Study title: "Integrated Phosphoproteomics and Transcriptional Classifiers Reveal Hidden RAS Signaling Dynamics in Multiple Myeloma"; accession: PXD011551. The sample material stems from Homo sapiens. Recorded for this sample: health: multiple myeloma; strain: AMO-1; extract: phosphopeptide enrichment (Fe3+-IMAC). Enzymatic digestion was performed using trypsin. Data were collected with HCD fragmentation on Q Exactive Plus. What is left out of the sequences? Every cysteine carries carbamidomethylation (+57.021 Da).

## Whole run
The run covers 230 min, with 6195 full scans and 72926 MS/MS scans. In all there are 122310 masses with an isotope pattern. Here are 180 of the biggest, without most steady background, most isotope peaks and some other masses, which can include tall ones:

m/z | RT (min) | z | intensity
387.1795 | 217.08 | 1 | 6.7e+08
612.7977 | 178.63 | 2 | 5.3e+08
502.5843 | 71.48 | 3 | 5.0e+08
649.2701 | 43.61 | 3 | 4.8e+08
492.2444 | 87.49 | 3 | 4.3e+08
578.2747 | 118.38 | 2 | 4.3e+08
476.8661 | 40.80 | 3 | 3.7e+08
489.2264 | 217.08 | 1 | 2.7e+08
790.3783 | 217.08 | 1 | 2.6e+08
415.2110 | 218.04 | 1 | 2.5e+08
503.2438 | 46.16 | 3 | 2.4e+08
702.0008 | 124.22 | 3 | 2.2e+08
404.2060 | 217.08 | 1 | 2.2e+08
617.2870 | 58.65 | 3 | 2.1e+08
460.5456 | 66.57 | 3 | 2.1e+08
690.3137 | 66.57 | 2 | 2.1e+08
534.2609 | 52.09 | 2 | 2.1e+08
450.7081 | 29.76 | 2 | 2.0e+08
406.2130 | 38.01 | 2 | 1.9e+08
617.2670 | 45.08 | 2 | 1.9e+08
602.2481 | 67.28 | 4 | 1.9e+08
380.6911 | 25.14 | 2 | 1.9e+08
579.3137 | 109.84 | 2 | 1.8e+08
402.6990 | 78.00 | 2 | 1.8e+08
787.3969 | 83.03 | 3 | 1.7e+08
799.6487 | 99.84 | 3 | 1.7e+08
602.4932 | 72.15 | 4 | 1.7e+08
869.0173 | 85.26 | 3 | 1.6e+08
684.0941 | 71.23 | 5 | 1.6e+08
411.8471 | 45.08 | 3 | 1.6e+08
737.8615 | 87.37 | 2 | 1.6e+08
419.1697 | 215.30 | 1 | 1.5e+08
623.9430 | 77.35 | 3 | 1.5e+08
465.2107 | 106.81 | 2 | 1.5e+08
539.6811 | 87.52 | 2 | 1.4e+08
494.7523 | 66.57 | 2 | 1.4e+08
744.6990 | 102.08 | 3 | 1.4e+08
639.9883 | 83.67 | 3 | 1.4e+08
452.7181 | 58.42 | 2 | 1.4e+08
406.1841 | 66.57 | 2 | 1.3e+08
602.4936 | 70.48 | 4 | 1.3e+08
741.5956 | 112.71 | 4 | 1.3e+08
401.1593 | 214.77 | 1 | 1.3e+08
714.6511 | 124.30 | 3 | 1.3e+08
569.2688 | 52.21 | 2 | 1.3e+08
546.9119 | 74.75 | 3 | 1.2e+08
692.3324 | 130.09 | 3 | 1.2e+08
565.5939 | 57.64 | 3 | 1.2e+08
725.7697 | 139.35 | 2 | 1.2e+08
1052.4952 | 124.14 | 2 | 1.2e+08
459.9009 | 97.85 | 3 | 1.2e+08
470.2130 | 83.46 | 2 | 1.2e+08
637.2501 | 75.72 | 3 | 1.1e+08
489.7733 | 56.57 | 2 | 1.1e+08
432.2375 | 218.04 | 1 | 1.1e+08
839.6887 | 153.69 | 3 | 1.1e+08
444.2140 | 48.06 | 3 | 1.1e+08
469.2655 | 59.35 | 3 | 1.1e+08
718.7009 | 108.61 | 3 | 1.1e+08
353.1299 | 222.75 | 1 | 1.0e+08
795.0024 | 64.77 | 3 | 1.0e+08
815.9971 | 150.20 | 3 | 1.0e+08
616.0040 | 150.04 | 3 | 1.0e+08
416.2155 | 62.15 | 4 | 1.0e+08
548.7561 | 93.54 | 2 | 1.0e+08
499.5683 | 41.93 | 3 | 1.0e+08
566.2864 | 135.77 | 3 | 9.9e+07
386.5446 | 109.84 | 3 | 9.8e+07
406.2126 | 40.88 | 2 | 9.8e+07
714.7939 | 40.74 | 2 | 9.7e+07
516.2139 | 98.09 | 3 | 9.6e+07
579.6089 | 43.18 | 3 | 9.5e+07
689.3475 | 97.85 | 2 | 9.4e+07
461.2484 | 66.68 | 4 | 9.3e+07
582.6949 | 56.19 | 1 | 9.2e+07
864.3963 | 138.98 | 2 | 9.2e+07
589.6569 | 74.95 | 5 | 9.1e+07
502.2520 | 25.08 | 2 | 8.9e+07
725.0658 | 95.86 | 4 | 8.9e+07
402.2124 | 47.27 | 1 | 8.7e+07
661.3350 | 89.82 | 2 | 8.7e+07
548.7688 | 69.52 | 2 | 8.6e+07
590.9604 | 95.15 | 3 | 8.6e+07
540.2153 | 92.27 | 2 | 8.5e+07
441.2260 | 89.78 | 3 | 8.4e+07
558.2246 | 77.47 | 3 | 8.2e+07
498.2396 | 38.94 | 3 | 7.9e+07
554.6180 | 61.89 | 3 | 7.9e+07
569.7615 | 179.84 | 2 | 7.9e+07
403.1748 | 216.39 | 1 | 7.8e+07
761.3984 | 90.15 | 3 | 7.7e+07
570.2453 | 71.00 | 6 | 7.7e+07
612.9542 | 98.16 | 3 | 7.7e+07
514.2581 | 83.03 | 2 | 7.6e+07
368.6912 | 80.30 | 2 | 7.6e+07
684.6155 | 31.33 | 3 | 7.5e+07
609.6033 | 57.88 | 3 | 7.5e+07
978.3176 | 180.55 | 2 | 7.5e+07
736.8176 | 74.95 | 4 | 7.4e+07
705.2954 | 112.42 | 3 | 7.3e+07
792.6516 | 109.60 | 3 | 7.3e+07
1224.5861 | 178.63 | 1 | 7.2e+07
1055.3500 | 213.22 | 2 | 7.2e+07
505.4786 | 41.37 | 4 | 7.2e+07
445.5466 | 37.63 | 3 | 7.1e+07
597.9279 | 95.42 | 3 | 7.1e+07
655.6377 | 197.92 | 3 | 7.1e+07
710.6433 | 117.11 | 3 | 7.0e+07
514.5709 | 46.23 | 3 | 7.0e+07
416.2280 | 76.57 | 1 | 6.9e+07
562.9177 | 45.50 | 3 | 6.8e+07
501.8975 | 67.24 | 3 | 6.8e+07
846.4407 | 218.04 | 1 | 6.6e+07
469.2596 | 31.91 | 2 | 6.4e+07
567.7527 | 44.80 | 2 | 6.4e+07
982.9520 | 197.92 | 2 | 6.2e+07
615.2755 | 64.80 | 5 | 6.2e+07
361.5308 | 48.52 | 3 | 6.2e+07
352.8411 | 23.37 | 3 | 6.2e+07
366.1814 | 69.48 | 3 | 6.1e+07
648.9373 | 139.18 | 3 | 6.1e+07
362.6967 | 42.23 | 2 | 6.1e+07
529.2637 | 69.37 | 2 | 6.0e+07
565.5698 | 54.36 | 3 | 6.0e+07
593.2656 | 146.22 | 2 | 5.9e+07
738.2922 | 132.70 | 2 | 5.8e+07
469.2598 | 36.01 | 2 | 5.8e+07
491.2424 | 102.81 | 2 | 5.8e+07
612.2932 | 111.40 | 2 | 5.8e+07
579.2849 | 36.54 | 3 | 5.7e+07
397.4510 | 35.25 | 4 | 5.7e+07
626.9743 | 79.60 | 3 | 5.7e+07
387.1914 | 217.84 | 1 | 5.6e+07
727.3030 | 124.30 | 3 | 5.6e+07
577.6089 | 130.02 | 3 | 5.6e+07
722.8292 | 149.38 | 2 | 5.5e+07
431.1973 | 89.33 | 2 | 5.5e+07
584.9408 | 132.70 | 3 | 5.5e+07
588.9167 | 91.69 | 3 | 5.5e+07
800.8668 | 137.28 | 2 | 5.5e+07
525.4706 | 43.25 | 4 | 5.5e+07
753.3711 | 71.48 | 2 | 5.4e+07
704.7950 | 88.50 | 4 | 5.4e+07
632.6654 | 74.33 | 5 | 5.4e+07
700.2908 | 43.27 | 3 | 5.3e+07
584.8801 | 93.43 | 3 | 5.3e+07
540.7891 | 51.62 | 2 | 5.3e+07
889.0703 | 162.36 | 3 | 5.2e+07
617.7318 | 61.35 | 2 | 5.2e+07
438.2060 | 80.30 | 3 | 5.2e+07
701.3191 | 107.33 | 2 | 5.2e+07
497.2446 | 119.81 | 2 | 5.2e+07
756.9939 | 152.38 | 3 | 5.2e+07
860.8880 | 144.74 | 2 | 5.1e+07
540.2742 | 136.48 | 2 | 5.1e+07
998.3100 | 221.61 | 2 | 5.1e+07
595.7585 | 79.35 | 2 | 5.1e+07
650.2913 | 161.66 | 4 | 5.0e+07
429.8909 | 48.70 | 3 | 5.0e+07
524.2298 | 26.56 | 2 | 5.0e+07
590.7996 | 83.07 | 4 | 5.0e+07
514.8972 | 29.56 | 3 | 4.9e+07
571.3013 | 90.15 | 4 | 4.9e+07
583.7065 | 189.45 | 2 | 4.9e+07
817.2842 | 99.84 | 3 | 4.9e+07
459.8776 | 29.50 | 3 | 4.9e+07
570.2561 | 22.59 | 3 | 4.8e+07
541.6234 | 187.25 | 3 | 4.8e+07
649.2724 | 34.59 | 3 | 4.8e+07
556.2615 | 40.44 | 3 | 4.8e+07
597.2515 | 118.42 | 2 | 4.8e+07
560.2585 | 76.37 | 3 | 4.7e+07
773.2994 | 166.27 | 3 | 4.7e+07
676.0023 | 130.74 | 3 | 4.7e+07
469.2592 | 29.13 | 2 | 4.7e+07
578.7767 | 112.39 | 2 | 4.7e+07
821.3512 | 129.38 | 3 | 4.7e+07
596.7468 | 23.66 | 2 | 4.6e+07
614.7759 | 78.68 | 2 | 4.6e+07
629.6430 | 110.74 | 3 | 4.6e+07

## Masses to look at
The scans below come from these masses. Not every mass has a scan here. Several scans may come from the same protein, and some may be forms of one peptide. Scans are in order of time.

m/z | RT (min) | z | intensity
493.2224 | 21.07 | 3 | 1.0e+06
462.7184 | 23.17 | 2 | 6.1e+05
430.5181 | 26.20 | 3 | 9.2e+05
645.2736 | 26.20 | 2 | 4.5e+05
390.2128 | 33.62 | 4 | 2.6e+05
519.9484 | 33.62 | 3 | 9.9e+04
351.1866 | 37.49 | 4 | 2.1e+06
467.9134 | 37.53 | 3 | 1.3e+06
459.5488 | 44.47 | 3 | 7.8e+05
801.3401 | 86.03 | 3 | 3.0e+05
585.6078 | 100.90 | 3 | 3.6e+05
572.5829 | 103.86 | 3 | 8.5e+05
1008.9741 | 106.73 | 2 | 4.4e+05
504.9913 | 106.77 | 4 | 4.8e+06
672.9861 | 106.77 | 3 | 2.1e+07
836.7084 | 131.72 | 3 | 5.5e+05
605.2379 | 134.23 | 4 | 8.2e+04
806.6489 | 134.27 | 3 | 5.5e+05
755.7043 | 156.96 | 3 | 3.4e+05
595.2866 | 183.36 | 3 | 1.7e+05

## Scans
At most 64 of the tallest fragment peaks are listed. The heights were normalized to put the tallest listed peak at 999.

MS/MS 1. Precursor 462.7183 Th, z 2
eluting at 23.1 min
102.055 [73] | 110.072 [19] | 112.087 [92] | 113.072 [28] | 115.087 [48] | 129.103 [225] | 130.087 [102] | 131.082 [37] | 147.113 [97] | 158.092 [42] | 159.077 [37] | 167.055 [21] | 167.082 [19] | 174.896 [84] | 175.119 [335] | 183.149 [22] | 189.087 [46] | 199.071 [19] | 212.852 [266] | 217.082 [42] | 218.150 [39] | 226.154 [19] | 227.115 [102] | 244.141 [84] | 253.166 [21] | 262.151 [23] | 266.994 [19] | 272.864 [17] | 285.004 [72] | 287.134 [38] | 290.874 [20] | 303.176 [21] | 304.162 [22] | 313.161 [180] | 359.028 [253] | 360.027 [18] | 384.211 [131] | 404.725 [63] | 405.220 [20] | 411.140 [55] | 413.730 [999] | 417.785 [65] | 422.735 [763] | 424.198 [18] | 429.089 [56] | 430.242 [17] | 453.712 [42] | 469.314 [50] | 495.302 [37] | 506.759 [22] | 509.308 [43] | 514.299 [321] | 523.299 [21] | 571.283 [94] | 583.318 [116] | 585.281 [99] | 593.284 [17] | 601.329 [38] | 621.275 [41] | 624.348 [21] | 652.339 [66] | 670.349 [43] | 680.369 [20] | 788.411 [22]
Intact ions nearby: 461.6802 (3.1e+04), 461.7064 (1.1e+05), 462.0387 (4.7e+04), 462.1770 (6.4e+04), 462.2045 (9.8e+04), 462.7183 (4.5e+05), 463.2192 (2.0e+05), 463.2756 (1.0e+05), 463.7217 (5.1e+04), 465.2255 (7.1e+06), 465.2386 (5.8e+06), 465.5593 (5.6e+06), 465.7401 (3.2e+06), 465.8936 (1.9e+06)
Suggested sequence: SRS[Phospho]PIER, probability 95%
Source protein: Transcription cofactor vestigial-like protein 4 (VGLL4, Q14135)
Ions assigned:
Imm-E: 102.055
Imm-R-NH3: 112.087
y1-NH3: 158.092
y1: 175.119
b2-NH3: 227.115
b2: 244.141
b5-H3PO4^2+: 262.151
y2-NH3: 287.134
y2: 304.162
b3-H3PO4: 313.161
b3: 411.140
prec-H3PO4^2+: 413.730
prec-H2O^2+: 453.712
y4: 514.299
b5-H3PO4: 523.299
y5-H3PO4: 583.318
a5: 593.284
b5: 621.275
b6-H3PO4: 652.339

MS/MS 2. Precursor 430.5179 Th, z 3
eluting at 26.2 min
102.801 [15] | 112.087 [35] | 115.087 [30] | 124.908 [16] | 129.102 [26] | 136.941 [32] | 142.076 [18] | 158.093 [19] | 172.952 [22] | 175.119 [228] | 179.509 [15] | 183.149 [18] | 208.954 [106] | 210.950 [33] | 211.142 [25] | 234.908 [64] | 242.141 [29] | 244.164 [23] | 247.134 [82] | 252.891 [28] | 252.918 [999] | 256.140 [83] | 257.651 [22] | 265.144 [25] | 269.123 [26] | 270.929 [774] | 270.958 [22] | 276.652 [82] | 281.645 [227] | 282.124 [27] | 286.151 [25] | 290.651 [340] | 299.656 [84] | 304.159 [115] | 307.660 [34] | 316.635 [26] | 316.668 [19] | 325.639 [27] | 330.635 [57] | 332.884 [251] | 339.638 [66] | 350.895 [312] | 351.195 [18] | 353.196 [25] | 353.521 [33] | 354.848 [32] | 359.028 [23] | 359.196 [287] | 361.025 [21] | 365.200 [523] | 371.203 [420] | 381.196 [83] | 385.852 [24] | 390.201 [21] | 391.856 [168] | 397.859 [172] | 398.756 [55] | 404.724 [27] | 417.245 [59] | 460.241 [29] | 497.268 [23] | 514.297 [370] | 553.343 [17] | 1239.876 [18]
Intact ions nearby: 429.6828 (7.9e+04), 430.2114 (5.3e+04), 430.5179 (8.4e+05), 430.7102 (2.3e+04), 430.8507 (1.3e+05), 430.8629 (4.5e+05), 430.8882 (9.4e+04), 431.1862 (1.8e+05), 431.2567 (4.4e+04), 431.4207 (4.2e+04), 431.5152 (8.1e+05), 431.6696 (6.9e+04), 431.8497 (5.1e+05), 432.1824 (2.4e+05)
Relative to scan 1, this peptide measures about 365.11 Da heavier. The peaks in common include scan 1's y1, y2 and y4.
Suggested sequence: ERS[Phospho]RS[Phospho]PIER, probability 99%
Source protein: Transcription cofactor vestigial-like protein 4 (VGLL4, Q14135)
Ions assigned:
Imm-R-NH3: 112.087
y1-NH3: 158.093
y1: 175.119
b4-H3PO4^2+: 256.140
y4^2+: 257.651
b2-NH3: 269.123
b2: 286.151
y2: 304.159
b5-H3PO4^2+: 339.638
prec-H3PO4^3+: 397.859
y3: 417.245
y4-NH3: 497.268
y4: 514.297

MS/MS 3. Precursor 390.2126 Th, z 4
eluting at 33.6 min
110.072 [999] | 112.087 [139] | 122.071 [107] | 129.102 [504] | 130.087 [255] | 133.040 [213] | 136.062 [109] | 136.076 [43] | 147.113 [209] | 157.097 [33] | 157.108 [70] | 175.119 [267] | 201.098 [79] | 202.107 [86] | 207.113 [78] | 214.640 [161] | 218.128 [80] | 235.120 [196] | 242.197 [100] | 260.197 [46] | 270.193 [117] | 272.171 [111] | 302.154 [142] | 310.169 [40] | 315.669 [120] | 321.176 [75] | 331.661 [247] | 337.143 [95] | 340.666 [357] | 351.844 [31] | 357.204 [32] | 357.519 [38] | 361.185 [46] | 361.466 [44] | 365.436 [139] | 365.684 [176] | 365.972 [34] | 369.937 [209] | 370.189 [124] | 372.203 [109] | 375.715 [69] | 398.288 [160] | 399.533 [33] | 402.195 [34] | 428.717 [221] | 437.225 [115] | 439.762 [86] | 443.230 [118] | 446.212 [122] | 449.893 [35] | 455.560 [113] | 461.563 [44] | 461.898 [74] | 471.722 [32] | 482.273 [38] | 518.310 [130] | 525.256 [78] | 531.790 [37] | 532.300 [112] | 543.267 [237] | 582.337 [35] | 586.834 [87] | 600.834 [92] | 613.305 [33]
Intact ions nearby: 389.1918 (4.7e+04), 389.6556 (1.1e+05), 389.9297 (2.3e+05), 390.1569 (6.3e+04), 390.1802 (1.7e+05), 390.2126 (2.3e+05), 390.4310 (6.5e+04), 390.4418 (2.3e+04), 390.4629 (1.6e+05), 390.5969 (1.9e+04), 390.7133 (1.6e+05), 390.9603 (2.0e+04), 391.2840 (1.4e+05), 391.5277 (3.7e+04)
Suggested sequence: RLKS[Phospho]DERPVHIK, probability 99%
Source protein: E3 ubiquitin-protein ligase TRIM33 (TRIM33, Q9UPN9)
Ions assigned:
Imm-H: 110.072
Imm-R-NH3: 112.087
y1-H2O: 129.102
y1-NH3: 130.087
y1: 147.113
a2: 242.197
y2: 260.197
b2: 270.193
b3: 398.288
y7^2+: 439.762
int(ERPV): 482.273
y9-H3PO4^2+: 531.790
b9-H3PO4^2+: 532.300
b5-H3PO4: 582.337
b10-H3PO4^2+: 600.834

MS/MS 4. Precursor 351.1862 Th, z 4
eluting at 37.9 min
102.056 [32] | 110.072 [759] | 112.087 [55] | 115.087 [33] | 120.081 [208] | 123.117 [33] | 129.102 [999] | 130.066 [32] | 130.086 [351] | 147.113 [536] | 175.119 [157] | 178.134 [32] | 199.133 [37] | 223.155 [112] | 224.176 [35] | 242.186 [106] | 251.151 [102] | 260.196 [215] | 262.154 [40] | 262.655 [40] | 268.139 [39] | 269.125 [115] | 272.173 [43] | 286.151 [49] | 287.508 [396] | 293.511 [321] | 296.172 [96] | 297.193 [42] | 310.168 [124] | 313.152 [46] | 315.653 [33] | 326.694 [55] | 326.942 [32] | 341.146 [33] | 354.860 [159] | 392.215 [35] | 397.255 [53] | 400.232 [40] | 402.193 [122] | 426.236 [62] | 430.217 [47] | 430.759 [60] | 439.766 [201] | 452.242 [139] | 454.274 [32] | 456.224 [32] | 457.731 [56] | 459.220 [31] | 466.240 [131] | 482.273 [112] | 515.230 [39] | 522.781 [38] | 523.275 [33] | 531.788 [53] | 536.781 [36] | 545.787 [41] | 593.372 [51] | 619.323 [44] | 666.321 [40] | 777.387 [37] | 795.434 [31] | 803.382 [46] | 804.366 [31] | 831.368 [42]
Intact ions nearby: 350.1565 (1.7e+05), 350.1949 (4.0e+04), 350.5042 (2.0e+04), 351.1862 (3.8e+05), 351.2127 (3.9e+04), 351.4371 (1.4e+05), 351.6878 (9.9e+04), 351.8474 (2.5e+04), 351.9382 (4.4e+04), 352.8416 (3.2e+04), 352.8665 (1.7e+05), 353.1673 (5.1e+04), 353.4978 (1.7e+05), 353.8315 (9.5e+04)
Relative to scan 3, the neutral mass is about 156.11 Da lighter. Recurring here: scan 3's y1, y2 and y7^2+. Shifted by that mass: scan 3's b3 to 242.186 (b2 here).
Suggested sequence: LKS[Phospho]DERPVHIK, probability 99%
Source protein: E3 ubiquitin-protein ligase TRIM33 (TRIM33, Q9UPN9)
Ions assigned:
Imm-E: 102.056
Imm-H: 110.072
Imm-R-NH3: 112.087
y1-H2O: 129.102
y1-NH3: 130.086
y1: 147.113
y3^2+: 199.133
int(HI-CO): 223.155
b2-H2O: 224.176
b2: 242.186
int(HI): 251.151
y2: 260.196
int(ER-H2O): 268.139
int(ER): 286.151
y7^3+: 293.511
y5^2+: 297.193
prec-H3PO4^4+: 326.694
prec-H3PO4^4+ isotope: 326.942
y3: 397.255
b4-H3PO4: 426.236
y10^3+: 430.217
y7-H2O^2+: 430.759
y7^2+: 439.766
int(ERPV): 482.273
b9-H3PO4^2+: 522.781
y9-H3PO4^2+: 531.788
y5: 593.372

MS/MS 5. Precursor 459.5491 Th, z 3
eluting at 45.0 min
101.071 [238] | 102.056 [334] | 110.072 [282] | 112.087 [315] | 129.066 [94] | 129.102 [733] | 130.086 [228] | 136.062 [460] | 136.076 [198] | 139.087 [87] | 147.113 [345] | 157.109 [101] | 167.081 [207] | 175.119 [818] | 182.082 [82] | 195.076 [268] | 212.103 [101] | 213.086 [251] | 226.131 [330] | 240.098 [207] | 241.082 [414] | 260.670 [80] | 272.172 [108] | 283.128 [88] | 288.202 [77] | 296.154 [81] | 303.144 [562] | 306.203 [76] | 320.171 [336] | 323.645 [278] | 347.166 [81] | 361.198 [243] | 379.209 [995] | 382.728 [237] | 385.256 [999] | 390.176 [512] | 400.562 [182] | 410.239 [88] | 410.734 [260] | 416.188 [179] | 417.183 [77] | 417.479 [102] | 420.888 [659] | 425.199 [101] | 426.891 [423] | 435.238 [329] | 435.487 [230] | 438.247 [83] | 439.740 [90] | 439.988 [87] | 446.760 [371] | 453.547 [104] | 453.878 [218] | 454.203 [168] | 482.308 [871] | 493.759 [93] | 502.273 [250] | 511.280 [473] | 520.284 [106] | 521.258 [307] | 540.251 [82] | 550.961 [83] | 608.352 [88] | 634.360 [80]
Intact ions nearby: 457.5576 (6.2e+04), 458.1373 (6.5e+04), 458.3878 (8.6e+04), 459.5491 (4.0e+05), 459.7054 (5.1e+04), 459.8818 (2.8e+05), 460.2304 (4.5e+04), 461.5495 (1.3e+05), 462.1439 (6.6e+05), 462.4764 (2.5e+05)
Suggested sequence: QEEQRGS[Phospho]PPLR, probability 99%
Source protein: Ganglioside-induced differentiation-associated protein 1 (GDAP1, Q8TB36)
Ions assigned:
a1: 101.071
Imm-E: 102.056
Imm-R-NH3: 112.087
y1-H2O: 157.109
y1: 175.119
b2-H2O: 240.098
b2-NH3: 241.082
y2: 288.202
y7-H3PO4^2+: 382.728
y3: 385.256
prec-H3PO4^3+: 426.891
y8-H3PO4^2+: 446.760
prec-H2O^3+: 453.547
prec-NH3^3+: 453.878
y4: 482.308
y9-H3PO4^2+: 511.280
y6-H3PO4: 608.352

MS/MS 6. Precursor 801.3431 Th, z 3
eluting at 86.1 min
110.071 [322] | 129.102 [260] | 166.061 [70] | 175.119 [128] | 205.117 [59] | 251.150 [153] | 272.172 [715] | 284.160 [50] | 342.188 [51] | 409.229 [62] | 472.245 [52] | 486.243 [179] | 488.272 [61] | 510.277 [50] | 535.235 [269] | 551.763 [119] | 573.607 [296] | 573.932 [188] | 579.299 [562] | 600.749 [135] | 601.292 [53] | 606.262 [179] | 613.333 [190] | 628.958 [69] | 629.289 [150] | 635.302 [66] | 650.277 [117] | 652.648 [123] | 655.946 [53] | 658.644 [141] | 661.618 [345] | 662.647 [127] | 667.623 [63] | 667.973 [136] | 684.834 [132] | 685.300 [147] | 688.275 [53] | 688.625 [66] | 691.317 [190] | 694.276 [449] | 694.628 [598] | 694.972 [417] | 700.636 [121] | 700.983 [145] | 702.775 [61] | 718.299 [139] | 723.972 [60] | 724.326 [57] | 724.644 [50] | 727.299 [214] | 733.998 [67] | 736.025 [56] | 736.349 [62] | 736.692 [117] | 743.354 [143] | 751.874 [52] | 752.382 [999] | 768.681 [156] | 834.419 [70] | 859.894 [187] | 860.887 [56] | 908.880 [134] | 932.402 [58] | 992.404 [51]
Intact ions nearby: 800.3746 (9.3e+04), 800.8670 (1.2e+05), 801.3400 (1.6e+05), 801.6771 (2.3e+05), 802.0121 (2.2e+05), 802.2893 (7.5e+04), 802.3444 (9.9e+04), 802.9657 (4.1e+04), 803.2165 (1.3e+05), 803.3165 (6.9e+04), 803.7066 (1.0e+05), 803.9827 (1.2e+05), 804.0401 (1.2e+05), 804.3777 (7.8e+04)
Suggested sequence: RGQPAS[Phospho]PSAHMVSHSHS[Phospho]PSVVS, probability 45% / RGQPAS[Phospho]PSAHMVS[Phospho]HSHSPSVVS, probability 25% / RGQPAS[Phospho]PSAHMVSHS[Phospho]HSPSVVS, probability 15%
The fragments leave the site open.
Source protein: Transcription cofactor vestigial-like protein 4 (VGLL4, Q14135)
Ions assigned (top candidate):
Imm-H: 110.071
y2: 205.117
int(PSV): 284.160
b3: 342.188
b10-H3PO4^2+: 486.243
y5: 488.272
b5: 510.277
b10^2+: 535.235
b11-H3PO4^2+: 551.763
b6-H3PO4: 579.299
b11^2+: 600.749
b12-H3PO4^2+: 601.292
b12^2+: 650.277
b13-NH3^2+: 685.300
prec-H3PO4^3+: 768.681
b9-H3PO4: 834.419
b17-H3PO4^2+: 908.880
b9: 932.402

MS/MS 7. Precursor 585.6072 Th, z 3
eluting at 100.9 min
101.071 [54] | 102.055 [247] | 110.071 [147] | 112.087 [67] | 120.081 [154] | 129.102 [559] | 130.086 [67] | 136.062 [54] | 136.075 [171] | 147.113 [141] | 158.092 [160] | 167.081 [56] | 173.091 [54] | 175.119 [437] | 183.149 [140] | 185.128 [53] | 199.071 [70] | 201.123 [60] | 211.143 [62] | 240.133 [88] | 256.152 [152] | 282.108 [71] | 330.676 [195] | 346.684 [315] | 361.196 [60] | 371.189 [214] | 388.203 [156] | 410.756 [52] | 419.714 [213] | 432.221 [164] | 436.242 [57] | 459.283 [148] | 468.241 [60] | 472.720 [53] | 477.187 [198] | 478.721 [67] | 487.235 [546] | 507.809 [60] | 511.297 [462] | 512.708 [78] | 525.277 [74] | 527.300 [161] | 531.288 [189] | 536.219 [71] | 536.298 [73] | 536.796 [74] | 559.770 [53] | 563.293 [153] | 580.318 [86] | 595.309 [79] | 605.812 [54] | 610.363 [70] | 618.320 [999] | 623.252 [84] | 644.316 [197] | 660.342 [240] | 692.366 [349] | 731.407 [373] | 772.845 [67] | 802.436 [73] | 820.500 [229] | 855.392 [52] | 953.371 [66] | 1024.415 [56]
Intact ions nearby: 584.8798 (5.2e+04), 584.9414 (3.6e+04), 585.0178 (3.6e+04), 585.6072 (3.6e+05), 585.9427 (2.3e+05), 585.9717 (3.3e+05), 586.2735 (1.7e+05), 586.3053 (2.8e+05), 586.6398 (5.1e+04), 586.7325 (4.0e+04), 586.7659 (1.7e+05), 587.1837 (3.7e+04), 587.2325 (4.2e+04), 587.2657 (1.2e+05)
Suggested sequence: LRS[Phospho]ADSENALSVQER, probability 95% / LRSADS[Phospho]ENALSVQER, probability 5%
The fragments leave the site open.
Source protein: Mitogen-activated protein kinase kinase kinase 3 (MAP3K3, Q99759)
Ions assigned (top candidate):
Imm-Q: 101.071
Imm-E: 102.055
Imm-R-NH3: 112.087
y1-NH3: 158.092
y1: 175.119
y3: 432.221
b8^2+: 477.187
b9^2+: 512.708
b5-H3PO4: 525.277
y4: 531.288
y5: 618.320
b5: 623.252
y6: 731.407
y7: 802.436
b8-H3PO4: 855.392
b8: 953.371
b9: 1024.415

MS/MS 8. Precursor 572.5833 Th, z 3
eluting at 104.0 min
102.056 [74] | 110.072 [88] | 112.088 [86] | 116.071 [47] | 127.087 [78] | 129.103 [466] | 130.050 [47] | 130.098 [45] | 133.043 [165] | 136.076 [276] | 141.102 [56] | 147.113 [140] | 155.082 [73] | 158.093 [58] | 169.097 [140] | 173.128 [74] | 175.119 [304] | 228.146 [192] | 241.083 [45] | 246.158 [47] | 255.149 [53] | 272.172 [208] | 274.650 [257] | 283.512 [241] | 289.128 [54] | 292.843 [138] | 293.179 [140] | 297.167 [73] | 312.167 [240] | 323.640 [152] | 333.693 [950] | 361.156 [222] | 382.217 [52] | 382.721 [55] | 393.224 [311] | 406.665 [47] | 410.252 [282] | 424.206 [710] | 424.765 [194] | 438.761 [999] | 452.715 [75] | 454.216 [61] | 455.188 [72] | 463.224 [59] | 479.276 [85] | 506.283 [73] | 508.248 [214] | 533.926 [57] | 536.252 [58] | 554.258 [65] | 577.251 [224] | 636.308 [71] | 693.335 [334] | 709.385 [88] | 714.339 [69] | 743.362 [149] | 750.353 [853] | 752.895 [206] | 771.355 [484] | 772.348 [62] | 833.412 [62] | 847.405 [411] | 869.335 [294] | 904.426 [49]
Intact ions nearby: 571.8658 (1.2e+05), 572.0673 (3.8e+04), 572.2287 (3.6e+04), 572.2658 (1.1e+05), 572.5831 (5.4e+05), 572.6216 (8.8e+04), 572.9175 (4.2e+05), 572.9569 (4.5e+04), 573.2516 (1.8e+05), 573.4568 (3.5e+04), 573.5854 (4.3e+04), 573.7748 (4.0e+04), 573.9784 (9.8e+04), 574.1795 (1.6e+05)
Suggested sequence: RAS[Phospho]LSCGGPGGQDFAR, probability 98%
Source protein: HMG box-containing protein 1 (HBP1, O60381)
Ions assigned:
Imm-R-NH3: 112.088
int(GP-CO): 127.087
Imm-C(cam): 133.043
int(GP): 155.082
y1-NH3: 158.093
y1: 175.119
b2: 228.146
y2: 246.158
b5-H2O^2+: 289.128
b3-H3PO4: 297.167
int(LSC): 361.156
y3: 393.224
b7^2+: 406.665
b4-H3PO4: 410.252
y8^2+: 424.206
y9^2+: 452.715
int(PGGQD): 455.188
b10-H3PO4^2+: 463.224
y4: 508.248
b5-H2O: 577.251
y5: 636.308
y6: 693.335
b7-H3PO4: 714.339
y7: 750.353
b8-H3PO4: 771.355
y8: 847.405
b8: 869.335
y9: 904.426

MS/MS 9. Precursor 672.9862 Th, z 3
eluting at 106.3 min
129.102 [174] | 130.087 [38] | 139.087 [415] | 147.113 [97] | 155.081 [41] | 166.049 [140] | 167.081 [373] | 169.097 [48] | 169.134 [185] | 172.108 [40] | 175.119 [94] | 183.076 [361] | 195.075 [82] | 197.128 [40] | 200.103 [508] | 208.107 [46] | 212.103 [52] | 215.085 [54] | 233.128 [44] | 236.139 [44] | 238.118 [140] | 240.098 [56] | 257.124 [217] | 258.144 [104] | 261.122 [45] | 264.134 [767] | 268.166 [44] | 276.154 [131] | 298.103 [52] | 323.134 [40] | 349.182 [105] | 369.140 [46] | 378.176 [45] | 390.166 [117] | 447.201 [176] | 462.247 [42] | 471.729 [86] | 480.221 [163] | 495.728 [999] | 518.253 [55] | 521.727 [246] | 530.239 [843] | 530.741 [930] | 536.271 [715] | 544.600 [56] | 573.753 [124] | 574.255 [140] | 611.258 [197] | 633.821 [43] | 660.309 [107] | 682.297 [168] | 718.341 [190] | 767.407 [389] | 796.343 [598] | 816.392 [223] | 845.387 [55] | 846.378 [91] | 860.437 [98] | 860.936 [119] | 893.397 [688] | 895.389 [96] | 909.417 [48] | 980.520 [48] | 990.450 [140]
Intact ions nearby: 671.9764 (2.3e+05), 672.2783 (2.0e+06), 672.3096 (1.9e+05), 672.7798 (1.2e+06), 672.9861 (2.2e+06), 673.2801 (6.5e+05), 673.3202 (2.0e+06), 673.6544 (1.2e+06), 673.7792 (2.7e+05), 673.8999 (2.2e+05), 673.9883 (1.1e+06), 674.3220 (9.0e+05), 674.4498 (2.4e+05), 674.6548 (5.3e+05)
Suggested sequence: AQGEPVAGHES[Phospho]PKIPYEK, probability 90%
Source protein: Protein transport protein Sec31A (SEC31A, O94979)
Ions assigned:
y1-H2O: 129.102
y1-NH3: 130.087
y1: 147.113
a2: 172.108
b2-NH3: 183.076
b2: 200.103
b3-NH3: 240.098
b3: 257.124
y2-H2O: 258.144
int(PVA): 268.166
y2: 276.154
b4-NH3: 369.140
int(PYE): 390.166
int(PVAGH): 462.247
y4-H2O: 518.253
y4: 536.271
y11-H3PO4^2+: 633.821
y12^2+: 718.341
y14-H3PO4^2+: 767.407
y14^2+: 816.392
y16-H3PO4^2+: 860.437
y16-H3PO4^2+ isotope: 860.936
y16^2+: 909.417

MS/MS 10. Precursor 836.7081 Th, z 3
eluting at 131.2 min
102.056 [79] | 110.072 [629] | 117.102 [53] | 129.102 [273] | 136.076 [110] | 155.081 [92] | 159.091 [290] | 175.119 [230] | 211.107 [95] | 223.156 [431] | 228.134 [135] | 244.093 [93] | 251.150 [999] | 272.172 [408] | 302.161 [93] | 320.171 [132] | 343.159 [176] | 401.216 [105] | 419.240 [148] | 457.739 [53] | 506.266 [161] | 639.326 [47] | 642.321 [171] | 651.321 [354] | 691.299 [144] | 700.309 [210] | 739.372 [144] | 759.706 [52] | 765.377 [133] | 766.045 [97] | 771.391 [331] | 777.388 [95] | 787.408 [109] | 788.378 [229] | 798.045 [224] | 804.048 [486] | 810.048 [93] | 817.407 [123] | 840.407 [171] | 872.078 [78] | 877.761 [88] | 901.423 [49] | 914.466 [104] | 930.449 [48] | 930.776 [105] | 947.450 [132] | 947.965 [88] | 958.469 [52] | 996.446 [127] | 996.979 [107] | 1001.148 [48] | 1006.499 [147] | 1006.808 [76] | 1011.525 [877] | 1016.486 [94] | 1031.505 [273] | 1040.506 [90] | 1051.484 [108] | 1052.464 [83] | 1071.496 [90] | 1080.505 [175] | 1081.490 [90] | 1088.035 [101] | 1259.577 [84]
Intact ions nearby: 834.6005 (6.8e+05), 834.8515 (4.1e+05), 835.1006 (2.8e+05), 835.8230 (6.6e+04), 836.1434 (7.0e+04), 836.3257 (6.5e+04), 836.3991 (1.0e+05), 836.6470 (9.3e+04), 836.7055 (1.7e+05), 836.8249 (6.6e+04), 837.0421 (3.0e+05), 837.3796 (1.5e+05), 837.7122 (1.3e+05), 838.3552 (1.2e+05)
Suggested sequence: HLS[Phospho]VSSQNPGRSS[Phospho]PPPGYVPER, probability 65% / HLS[Phospho]VSSQNPGRS[Phospho]SPPPGYVPER, probability 15%
The fragments leave the site open.
Source protein: Mitogen-activated protein kinase kinase kinase 3 (MAP3K3, Q99759), if the peptide is right
Ions assigned (top candidate):
Imm-E: 102.056
Imm-H: 110.072
Imm-Y: 136.076
int(PG): 155.081
y1: 175.119
a2: 223.156
b2: 251.150
b3-H3PO4: 320.171
y3: 401.216
b4-H3PO4: 419.240
y8^2+: 457.739
y9^2+: 506.266
b13-H3PO4^2+: 700.309
y14-H3PO4^2+: 739.372
y14^2+: 788.378
prec-H3PO4^3+: 804.048
y7: 817.407
y8: 914.466
y18-H3PO4^2+: 947.450
y18^2+: 996.446
y9: 1011.525
y20-H3PO4^2+: 1080.505

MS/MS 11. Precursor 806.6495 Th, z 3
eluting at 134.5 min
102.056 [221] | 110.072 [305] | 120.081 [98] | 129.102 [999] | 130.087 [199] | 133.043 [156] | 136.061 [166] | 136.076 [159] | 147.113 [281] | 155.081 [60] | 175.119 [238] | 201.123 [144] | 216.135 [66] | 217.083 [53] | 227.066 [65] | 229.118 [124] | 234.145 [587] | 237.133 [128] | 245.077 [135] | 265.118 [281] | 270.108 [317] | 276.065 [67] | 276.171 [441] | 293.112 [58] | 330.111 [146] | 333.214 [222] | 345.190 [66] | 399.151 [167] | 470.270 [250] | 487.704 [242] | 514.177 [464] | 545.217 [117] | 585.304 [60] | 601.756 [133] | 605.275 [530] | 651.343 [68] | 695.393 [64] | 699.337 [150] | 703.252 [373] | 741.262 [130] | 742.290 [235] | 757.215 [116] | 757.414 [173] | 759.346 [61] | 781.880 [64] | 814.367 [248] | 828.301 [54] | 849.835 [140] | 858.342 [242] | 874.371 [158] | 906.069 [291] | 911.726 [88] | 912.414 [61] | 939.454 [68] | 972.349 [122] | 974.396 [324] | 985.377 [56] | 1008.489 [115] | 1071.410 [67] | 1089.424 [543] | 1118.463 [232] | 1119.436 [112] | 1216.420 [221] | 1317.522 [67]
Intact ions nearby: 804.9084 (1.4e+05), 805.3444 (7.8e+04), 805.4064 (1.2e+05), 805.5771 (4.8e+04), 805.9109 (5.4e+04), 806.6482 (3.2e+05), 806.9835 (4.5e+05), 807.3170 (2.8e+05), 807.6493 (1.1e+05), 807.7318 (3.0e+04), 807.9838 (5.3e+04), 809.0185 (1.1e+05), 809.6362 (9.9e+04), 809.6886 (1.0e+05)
Suggested sequence: KFS[Phospho]MEPGDEDLDCDNDHVSK, probability 99%
Source protein: Transcription cofactor vestigial-like protein 4 (VGLL4, Q14135)
Ions assigned:
Imm-E: 102.056
Imm-H: 110.072
Imm-F: 120.081
y1-H2O: 129.102
y1-NH3: 130.087
Imm-C(cam): 133.043
y1: 147.113
int(PG): 155.081
int(DL-CO): 201.123
y2-H2O: 216.135
int(DE-CO): 217.083
int(DE-H2O): 227.066
int(DL): 229.118
y2: 234.145
int(HV): 237.133
int(DE): 245.077
int(PGD): 270.108
int(DC): 276.065
b2: 276.171
y3: 333.214
b3-H3PO4: 345.190
int(EPGD): 399.151
y4: 470.270
y8^2+: 487.704
int(PGDED): 514.177
y9^2+: 545.217
y5: 585.304
y10^2+: 601.756
b5-H3PO4: 605.275
y6: 699.337
b5: 703.252
b7-H3PO4: 759.346
y7: 814.367
y15-NH3^2+: 849.835
y15^2+: 858.342
b8-H3PO4: 874.371
b8: 972.349
y8: 974.396
y9-H2O: 1071.410
y9: 1089.424
b10: 1216.420
y11: 1317.522

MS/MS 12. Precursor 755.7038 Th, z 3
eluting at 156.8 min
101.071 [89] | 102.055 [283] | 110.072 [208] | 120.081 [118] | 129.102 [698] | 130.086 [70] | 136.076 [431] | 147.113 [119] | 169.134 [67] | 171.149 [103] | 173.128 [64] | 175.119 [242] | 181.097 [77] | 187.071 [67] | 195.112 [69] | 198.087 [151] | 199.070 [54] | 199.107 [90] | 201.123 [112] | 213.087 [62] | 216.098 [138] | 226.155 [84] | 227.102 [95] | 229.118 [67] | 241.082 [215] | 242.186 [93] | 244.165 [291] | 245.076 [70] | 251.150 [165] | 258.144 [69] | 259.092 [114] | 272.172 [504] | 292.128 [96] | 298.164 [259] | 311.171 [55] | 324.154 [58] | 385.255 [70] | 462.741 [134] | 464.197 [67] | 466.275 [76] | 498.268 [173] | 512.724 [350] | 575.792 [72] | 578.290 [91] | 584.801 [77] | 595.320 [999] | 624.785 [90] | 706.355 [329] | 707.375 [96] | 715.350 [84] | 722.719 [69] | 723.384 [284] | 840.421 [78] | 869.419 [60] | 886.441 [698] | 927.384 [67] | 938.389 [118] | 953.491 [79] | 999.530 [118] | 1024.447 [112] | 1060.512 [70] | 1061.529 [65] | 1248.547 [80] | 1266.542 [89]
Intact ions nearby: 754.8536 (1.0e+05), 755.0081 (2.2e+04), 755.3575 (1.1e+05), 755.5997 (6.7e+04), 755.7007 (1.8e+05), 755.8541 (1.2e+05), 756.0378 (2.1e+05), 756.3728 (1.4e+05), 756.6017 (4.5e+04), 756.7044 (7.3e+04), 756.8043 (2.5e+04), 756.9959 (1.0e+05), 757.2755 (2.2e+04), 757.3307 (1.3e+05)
Suggested sequence: IKAS[Phospho]QSAGDINTIYQPPEPR, probability 50% / IKASQS[Phospho]AGDINTIYQPPEPR, probability 45%
The fragments leave the site open.
Source protein: Mitogen-activated protein kinase kinase kinase 3 (MAP3K3, Q99759)
Ions assigned (top candidate):
Imm-Q: 101.071
Imm-E: 102.055
Imm-Y: 136.076
y1: 175.119
int(PP): 195.112
int(QS-H2O): 198.087
int(PE-CO): 199.107
int(DI-CO): 201.123
int(QS): 216.098
int(PE): 227.102
int(DI): 229.118
b2: 242.186
y2: 272.172
int(YQ): 292.128
y5^2+: 298.164
int(PPE): 324.154
y4: 498.268
y5-NH3: 578.290
b12-H3PO4^2+: 584.801
y5: 595.320
b12-H2O^2+: 624.785
y6-NH3: 706.355
y6: 723.384
b9-H3PO4: 840.421
y7-NH3: 869.419
y7: 886.441
b9: 938.389
y8: 999.530
b12-H2O: 1248.547

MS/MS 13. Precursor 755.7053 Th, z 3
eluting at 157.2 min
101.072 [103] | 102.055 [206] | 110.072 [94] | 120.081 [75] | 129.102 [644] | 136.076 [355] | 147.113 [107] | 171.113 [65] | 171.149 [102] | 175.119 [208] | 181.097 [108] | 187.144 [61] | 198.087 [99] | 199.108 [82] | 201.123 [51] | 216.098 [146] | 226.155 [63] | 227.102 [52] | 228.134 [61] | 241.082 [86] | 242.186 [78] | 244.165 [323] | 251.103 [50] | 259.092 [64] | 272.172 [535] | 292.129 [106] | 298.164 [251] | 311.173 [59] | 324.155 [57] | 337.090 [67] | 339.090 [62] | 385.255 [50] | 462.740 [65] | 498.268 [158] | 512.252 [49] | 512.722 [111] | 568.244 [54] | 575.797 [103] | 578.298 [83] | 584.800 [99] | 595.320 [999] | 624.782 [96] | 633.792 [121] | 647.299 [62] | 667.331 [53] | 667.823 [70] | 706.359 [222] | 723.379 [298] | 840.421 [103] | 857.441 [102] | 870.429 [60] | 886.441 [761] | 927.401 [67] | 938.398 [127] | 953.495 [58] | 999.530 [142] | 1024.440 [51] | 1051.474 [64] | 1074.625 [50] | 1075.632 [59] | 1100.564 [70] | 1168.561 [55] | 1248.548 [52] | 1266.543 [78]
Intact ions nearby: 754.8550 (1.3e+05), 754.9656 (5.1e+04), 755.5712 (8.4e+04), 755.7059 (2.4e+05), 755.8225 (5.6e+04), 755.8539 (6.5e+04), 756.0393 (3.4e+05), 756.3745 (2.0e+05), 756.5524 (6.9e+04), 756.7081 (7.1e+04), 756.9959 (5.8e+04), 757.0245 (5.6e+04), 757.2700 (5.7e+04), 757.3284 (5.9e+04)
Suggested sequence: IKAS[Phospho]QSAGDINTIYQPPEPR, probability 50% / IKASQS[Phospho]AGDINTIYQPPEPR, probability 50%
The fragments leave the site open.
Source protein: Mitogen-activated protein kinase kinase kinase 3 (MAP3K3, Q99759)
Ions assigned (top candidate):
Imm-Q: 101.072
Imm-E: 102.055
Imm-Y: 136.076
y1: 175.119
int(QS-H2O): 198.087
int(PE-CO): 199.108
int(QS): 216.098
int(PE): 227.102
int(IN): 228.134
b2: 242.186
y2: 272.172
int(YQ): 292.129
y5^2+: 298.164
int(PPE): 324.155
y4: 498.268
y5-NH3: 578.298
b12-H3PO4^2+: 584.800
y5: 595.320
b12-H2O^2+: 624.782
b12^2+: 633.792
y6-NH3: 706.359
y6: 723.379
b9-H3PO4: 840.421
y7: 886.441
b9: 938.398
y8: 999.530
b10: 1051.474
y9: 1100.564

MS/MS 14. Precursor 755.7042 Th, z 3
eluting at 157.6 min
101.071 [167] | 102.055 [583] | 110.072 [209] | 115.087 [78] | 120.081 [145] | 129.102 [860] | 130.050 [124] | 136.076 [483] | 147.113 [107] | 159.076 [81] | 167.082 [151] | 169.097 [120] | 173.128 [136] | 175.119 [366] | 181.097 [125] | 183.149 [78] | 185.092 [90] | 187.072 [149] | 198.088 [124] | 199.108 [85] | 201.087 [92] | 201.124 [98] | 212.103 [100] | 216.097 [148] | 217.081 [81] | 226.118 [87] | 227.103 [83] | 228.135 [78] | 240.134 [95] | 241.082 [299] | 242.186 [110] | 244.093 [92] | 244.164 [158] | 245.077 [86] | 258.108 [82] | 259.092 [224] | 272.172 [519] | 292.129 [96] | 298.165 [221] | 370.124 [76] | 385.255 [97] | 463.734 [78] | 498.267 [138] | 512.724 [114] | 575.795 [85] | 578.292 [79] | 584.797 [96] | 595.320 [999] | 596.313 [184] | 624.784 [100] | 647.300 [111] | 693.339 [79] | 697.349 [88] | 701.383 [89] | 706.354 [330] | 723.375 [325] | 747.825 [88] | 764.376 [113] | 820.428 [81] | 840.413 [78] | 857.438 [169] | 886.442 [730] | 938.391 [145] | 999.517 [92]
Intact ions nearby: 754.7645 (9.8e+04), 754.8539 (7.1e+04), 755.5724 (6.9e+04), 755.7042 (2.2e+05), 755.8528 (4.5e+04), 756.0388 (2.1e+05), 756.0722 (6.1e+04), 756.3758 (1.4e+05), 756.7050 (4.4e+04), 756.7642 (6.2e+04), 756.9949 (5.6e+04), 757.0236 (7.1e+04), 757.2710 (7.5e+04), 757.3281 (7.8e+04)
Suggested sequence: IKAS[Phospho]QSAGDINTIYQPPEPR, probability 45% / IKASQS[Phospho]AGDINTIYQPPEPR, probability 40%
The fragments leave the site open.
Source protein: Mitogen-activated protein kinase kinase kinase 3 (MAP3K3, Q99759)
Ions assigned (top candidate):
Imm-Q: 101.071
Imm-E: 102.055
Imm-Y: 136.076
int(SA): 159.076
y1: 175.119
int(QS-H2O): 198.088
int(PE-CO): 199.108
int(QS): 216.097
int(QP): 226.118
int(PE): 227.103
int(IN): 228.135
b2: 242.186
int(AGD): 244.093
y2: 272.172
int(YQ): 292.129
y5^2+: 298.165
y4: 498.267
y5-NH3: 578.292
b12-H3PO4^2+: 584.797
y5: 595.320
b12-H2O^2+: 624.784
y6-NH3: 706.354
y6: 723.375
b9-H3PO4: 840.413
y7: 886.442
b9: 938.391
y8: 999.517

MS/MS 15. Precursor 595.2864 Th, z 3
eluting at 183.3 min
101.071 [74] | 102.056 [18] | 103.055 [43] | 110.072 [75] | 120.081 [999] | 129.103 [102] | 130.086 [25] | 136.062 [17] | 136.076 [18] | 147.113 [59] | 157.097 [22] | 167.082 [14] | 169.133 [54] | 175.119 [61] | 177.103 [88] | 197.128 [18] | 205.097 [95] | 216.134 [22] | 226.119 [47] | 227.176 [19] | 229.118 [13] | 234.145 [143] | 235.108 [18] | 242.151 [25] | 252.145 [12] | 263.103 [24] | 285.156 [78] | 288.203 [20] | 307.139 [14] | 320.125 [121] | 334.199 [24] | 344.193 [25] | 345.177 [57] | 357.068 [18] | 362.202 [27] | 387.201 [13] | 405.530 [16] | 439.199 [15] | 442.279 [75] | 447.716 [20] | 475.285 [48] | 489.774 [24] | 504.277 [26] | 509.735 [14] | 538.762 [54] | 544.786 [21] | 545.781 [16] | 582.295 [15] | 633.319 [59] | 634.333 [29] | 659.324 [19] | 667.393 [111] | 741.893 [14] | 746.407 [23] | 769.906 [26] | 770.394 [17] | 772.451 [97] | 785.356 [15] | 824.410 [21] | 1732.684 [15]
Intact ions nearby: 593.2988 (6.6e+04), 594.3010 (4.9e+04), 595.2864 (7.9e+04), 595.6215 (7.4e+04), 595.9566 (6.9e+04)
Suggested sequence: FGDFLQHS[Phospho]PSILQSK, probability 99%
Source protein: Kinesin-like protein KIF20B (KIF20B, Q96Q89)
Ions assigned:
Imm-Q: 101.071
Imm-H: 110.072
Imm-F: 120.081
y1-H2O: 129.103
y1-NH3: 130.086
y1: 147.113
a2: 177.103
b2: 205.097
y2-H2O: 216.134
int(IL): 227.176
y2: 234.145
int(DF-CO): 235.108
int(LQ): 242.151
int(DF): 263.103
b3: 320.125
y3-H2O: 344.193
y3-NH3: 345.177
y3: 362.202
y4: 475.285
y9-H3PO4^2+: 489.774
y9^2+: 538.762
y11^2+: 659.324
y14-H3PO4^2+: 769.906
b14-H3PO4^2+: 770.394
y7: 772.451

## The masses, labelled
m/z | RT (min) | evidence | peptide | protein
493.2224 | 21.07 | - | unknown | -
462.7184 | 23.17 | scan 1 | SRS[Phospho]PIER | VGLL4
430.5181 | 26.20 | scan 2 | ERS[Phospho]RS[Phospho]PIER | VGLL4
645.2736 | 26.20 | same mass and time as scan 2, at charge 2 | ERS[Phospho]RS[Phospho]PIER | VGLL4
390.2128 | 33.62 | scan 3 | RLKS[Phospho]DERPVHIK | TRIM33
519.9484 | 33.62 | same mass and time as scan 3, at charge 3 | RLKS[Phospho]DERPVHIK | TRIM33
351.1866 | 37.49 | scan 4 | LKS[Phospho]DERPVHIK | TRIM33
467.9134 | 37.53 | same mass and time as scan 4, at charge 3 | LKS[Phospho]DERPVHIK | TRIM33
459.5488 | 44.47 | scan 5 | QEEQRGS[Phospho]PPLR | GDAP1
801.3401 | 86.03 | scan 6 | RGQPAS[Phospho]PSAHMVSHSHS[Phospho]PSVVS (site uncertain) | VGLL4
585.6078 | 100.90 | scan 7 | LRS[Phospho]ADSENALSVQER (site uncertain) | MAP3K3
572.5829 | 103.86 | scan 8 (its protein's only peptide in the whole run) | RAS[Phospho]LSCGGPGGQDFAR | HBP1 (rests on one peptide)
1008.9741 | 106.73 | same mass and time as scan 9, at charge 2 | AQGEPVAGHES[Phospho]PKIPYEK | SEC31A
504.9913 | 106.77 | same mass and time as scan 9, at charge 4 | AQGEPVAGHES[Phospho]PKIPYEK | SEC31A
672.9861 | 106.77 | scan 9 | AQGEPVAGHES[Phospho]PKIPYEK | SEC31A
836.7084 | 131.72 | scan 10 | HLS[Phospho]VSSQNPGRSS[Phospho]PPPGYVPER (uncertain) | MAP3K3, if the peptide is right
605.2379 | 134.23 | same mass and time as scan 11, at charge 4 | KFS[Phospho]MEPGDEDLDCDNDHVSK | VGLL4
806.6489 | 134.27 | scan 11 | KFS[Phospho]MEPGDEDLDCDNDHVSK | VGLL4
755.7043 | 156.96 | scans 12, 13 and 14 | IKAS[Phospho]QSAGDINTIYQPPEPR (site uncertain) | MAP3K3
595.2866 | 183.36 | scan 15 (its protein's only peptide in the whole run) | FGDFLQHS[Phospho]PSILQSK | KIF20B (rests on one peptide)

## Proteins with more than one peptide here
- Scans 1, 2, 6 and 11: 4 peptides of Transcription cofactor vestigial-like protein 4 (VGLL4, Q14135). These scans cover residues 57-76, 99-107 and 269-290 of its 290 residues.
- Scans 3 and 4: 2 peptides of E3 ubiquitin-protein ligase TRIM33 (TRIM33, Q9UPN9). These scans cover residues 1116-1127 of its 1127 residues.
- Scans 7, 12, 13 and 14: 2 peptides of Mitogen-activated protein kinase kinase kinase 3 (MAP3K3, Q99759). These scans cover residues 142-161 and 335-349 of its 626 residues. Scan 10 may belong here too.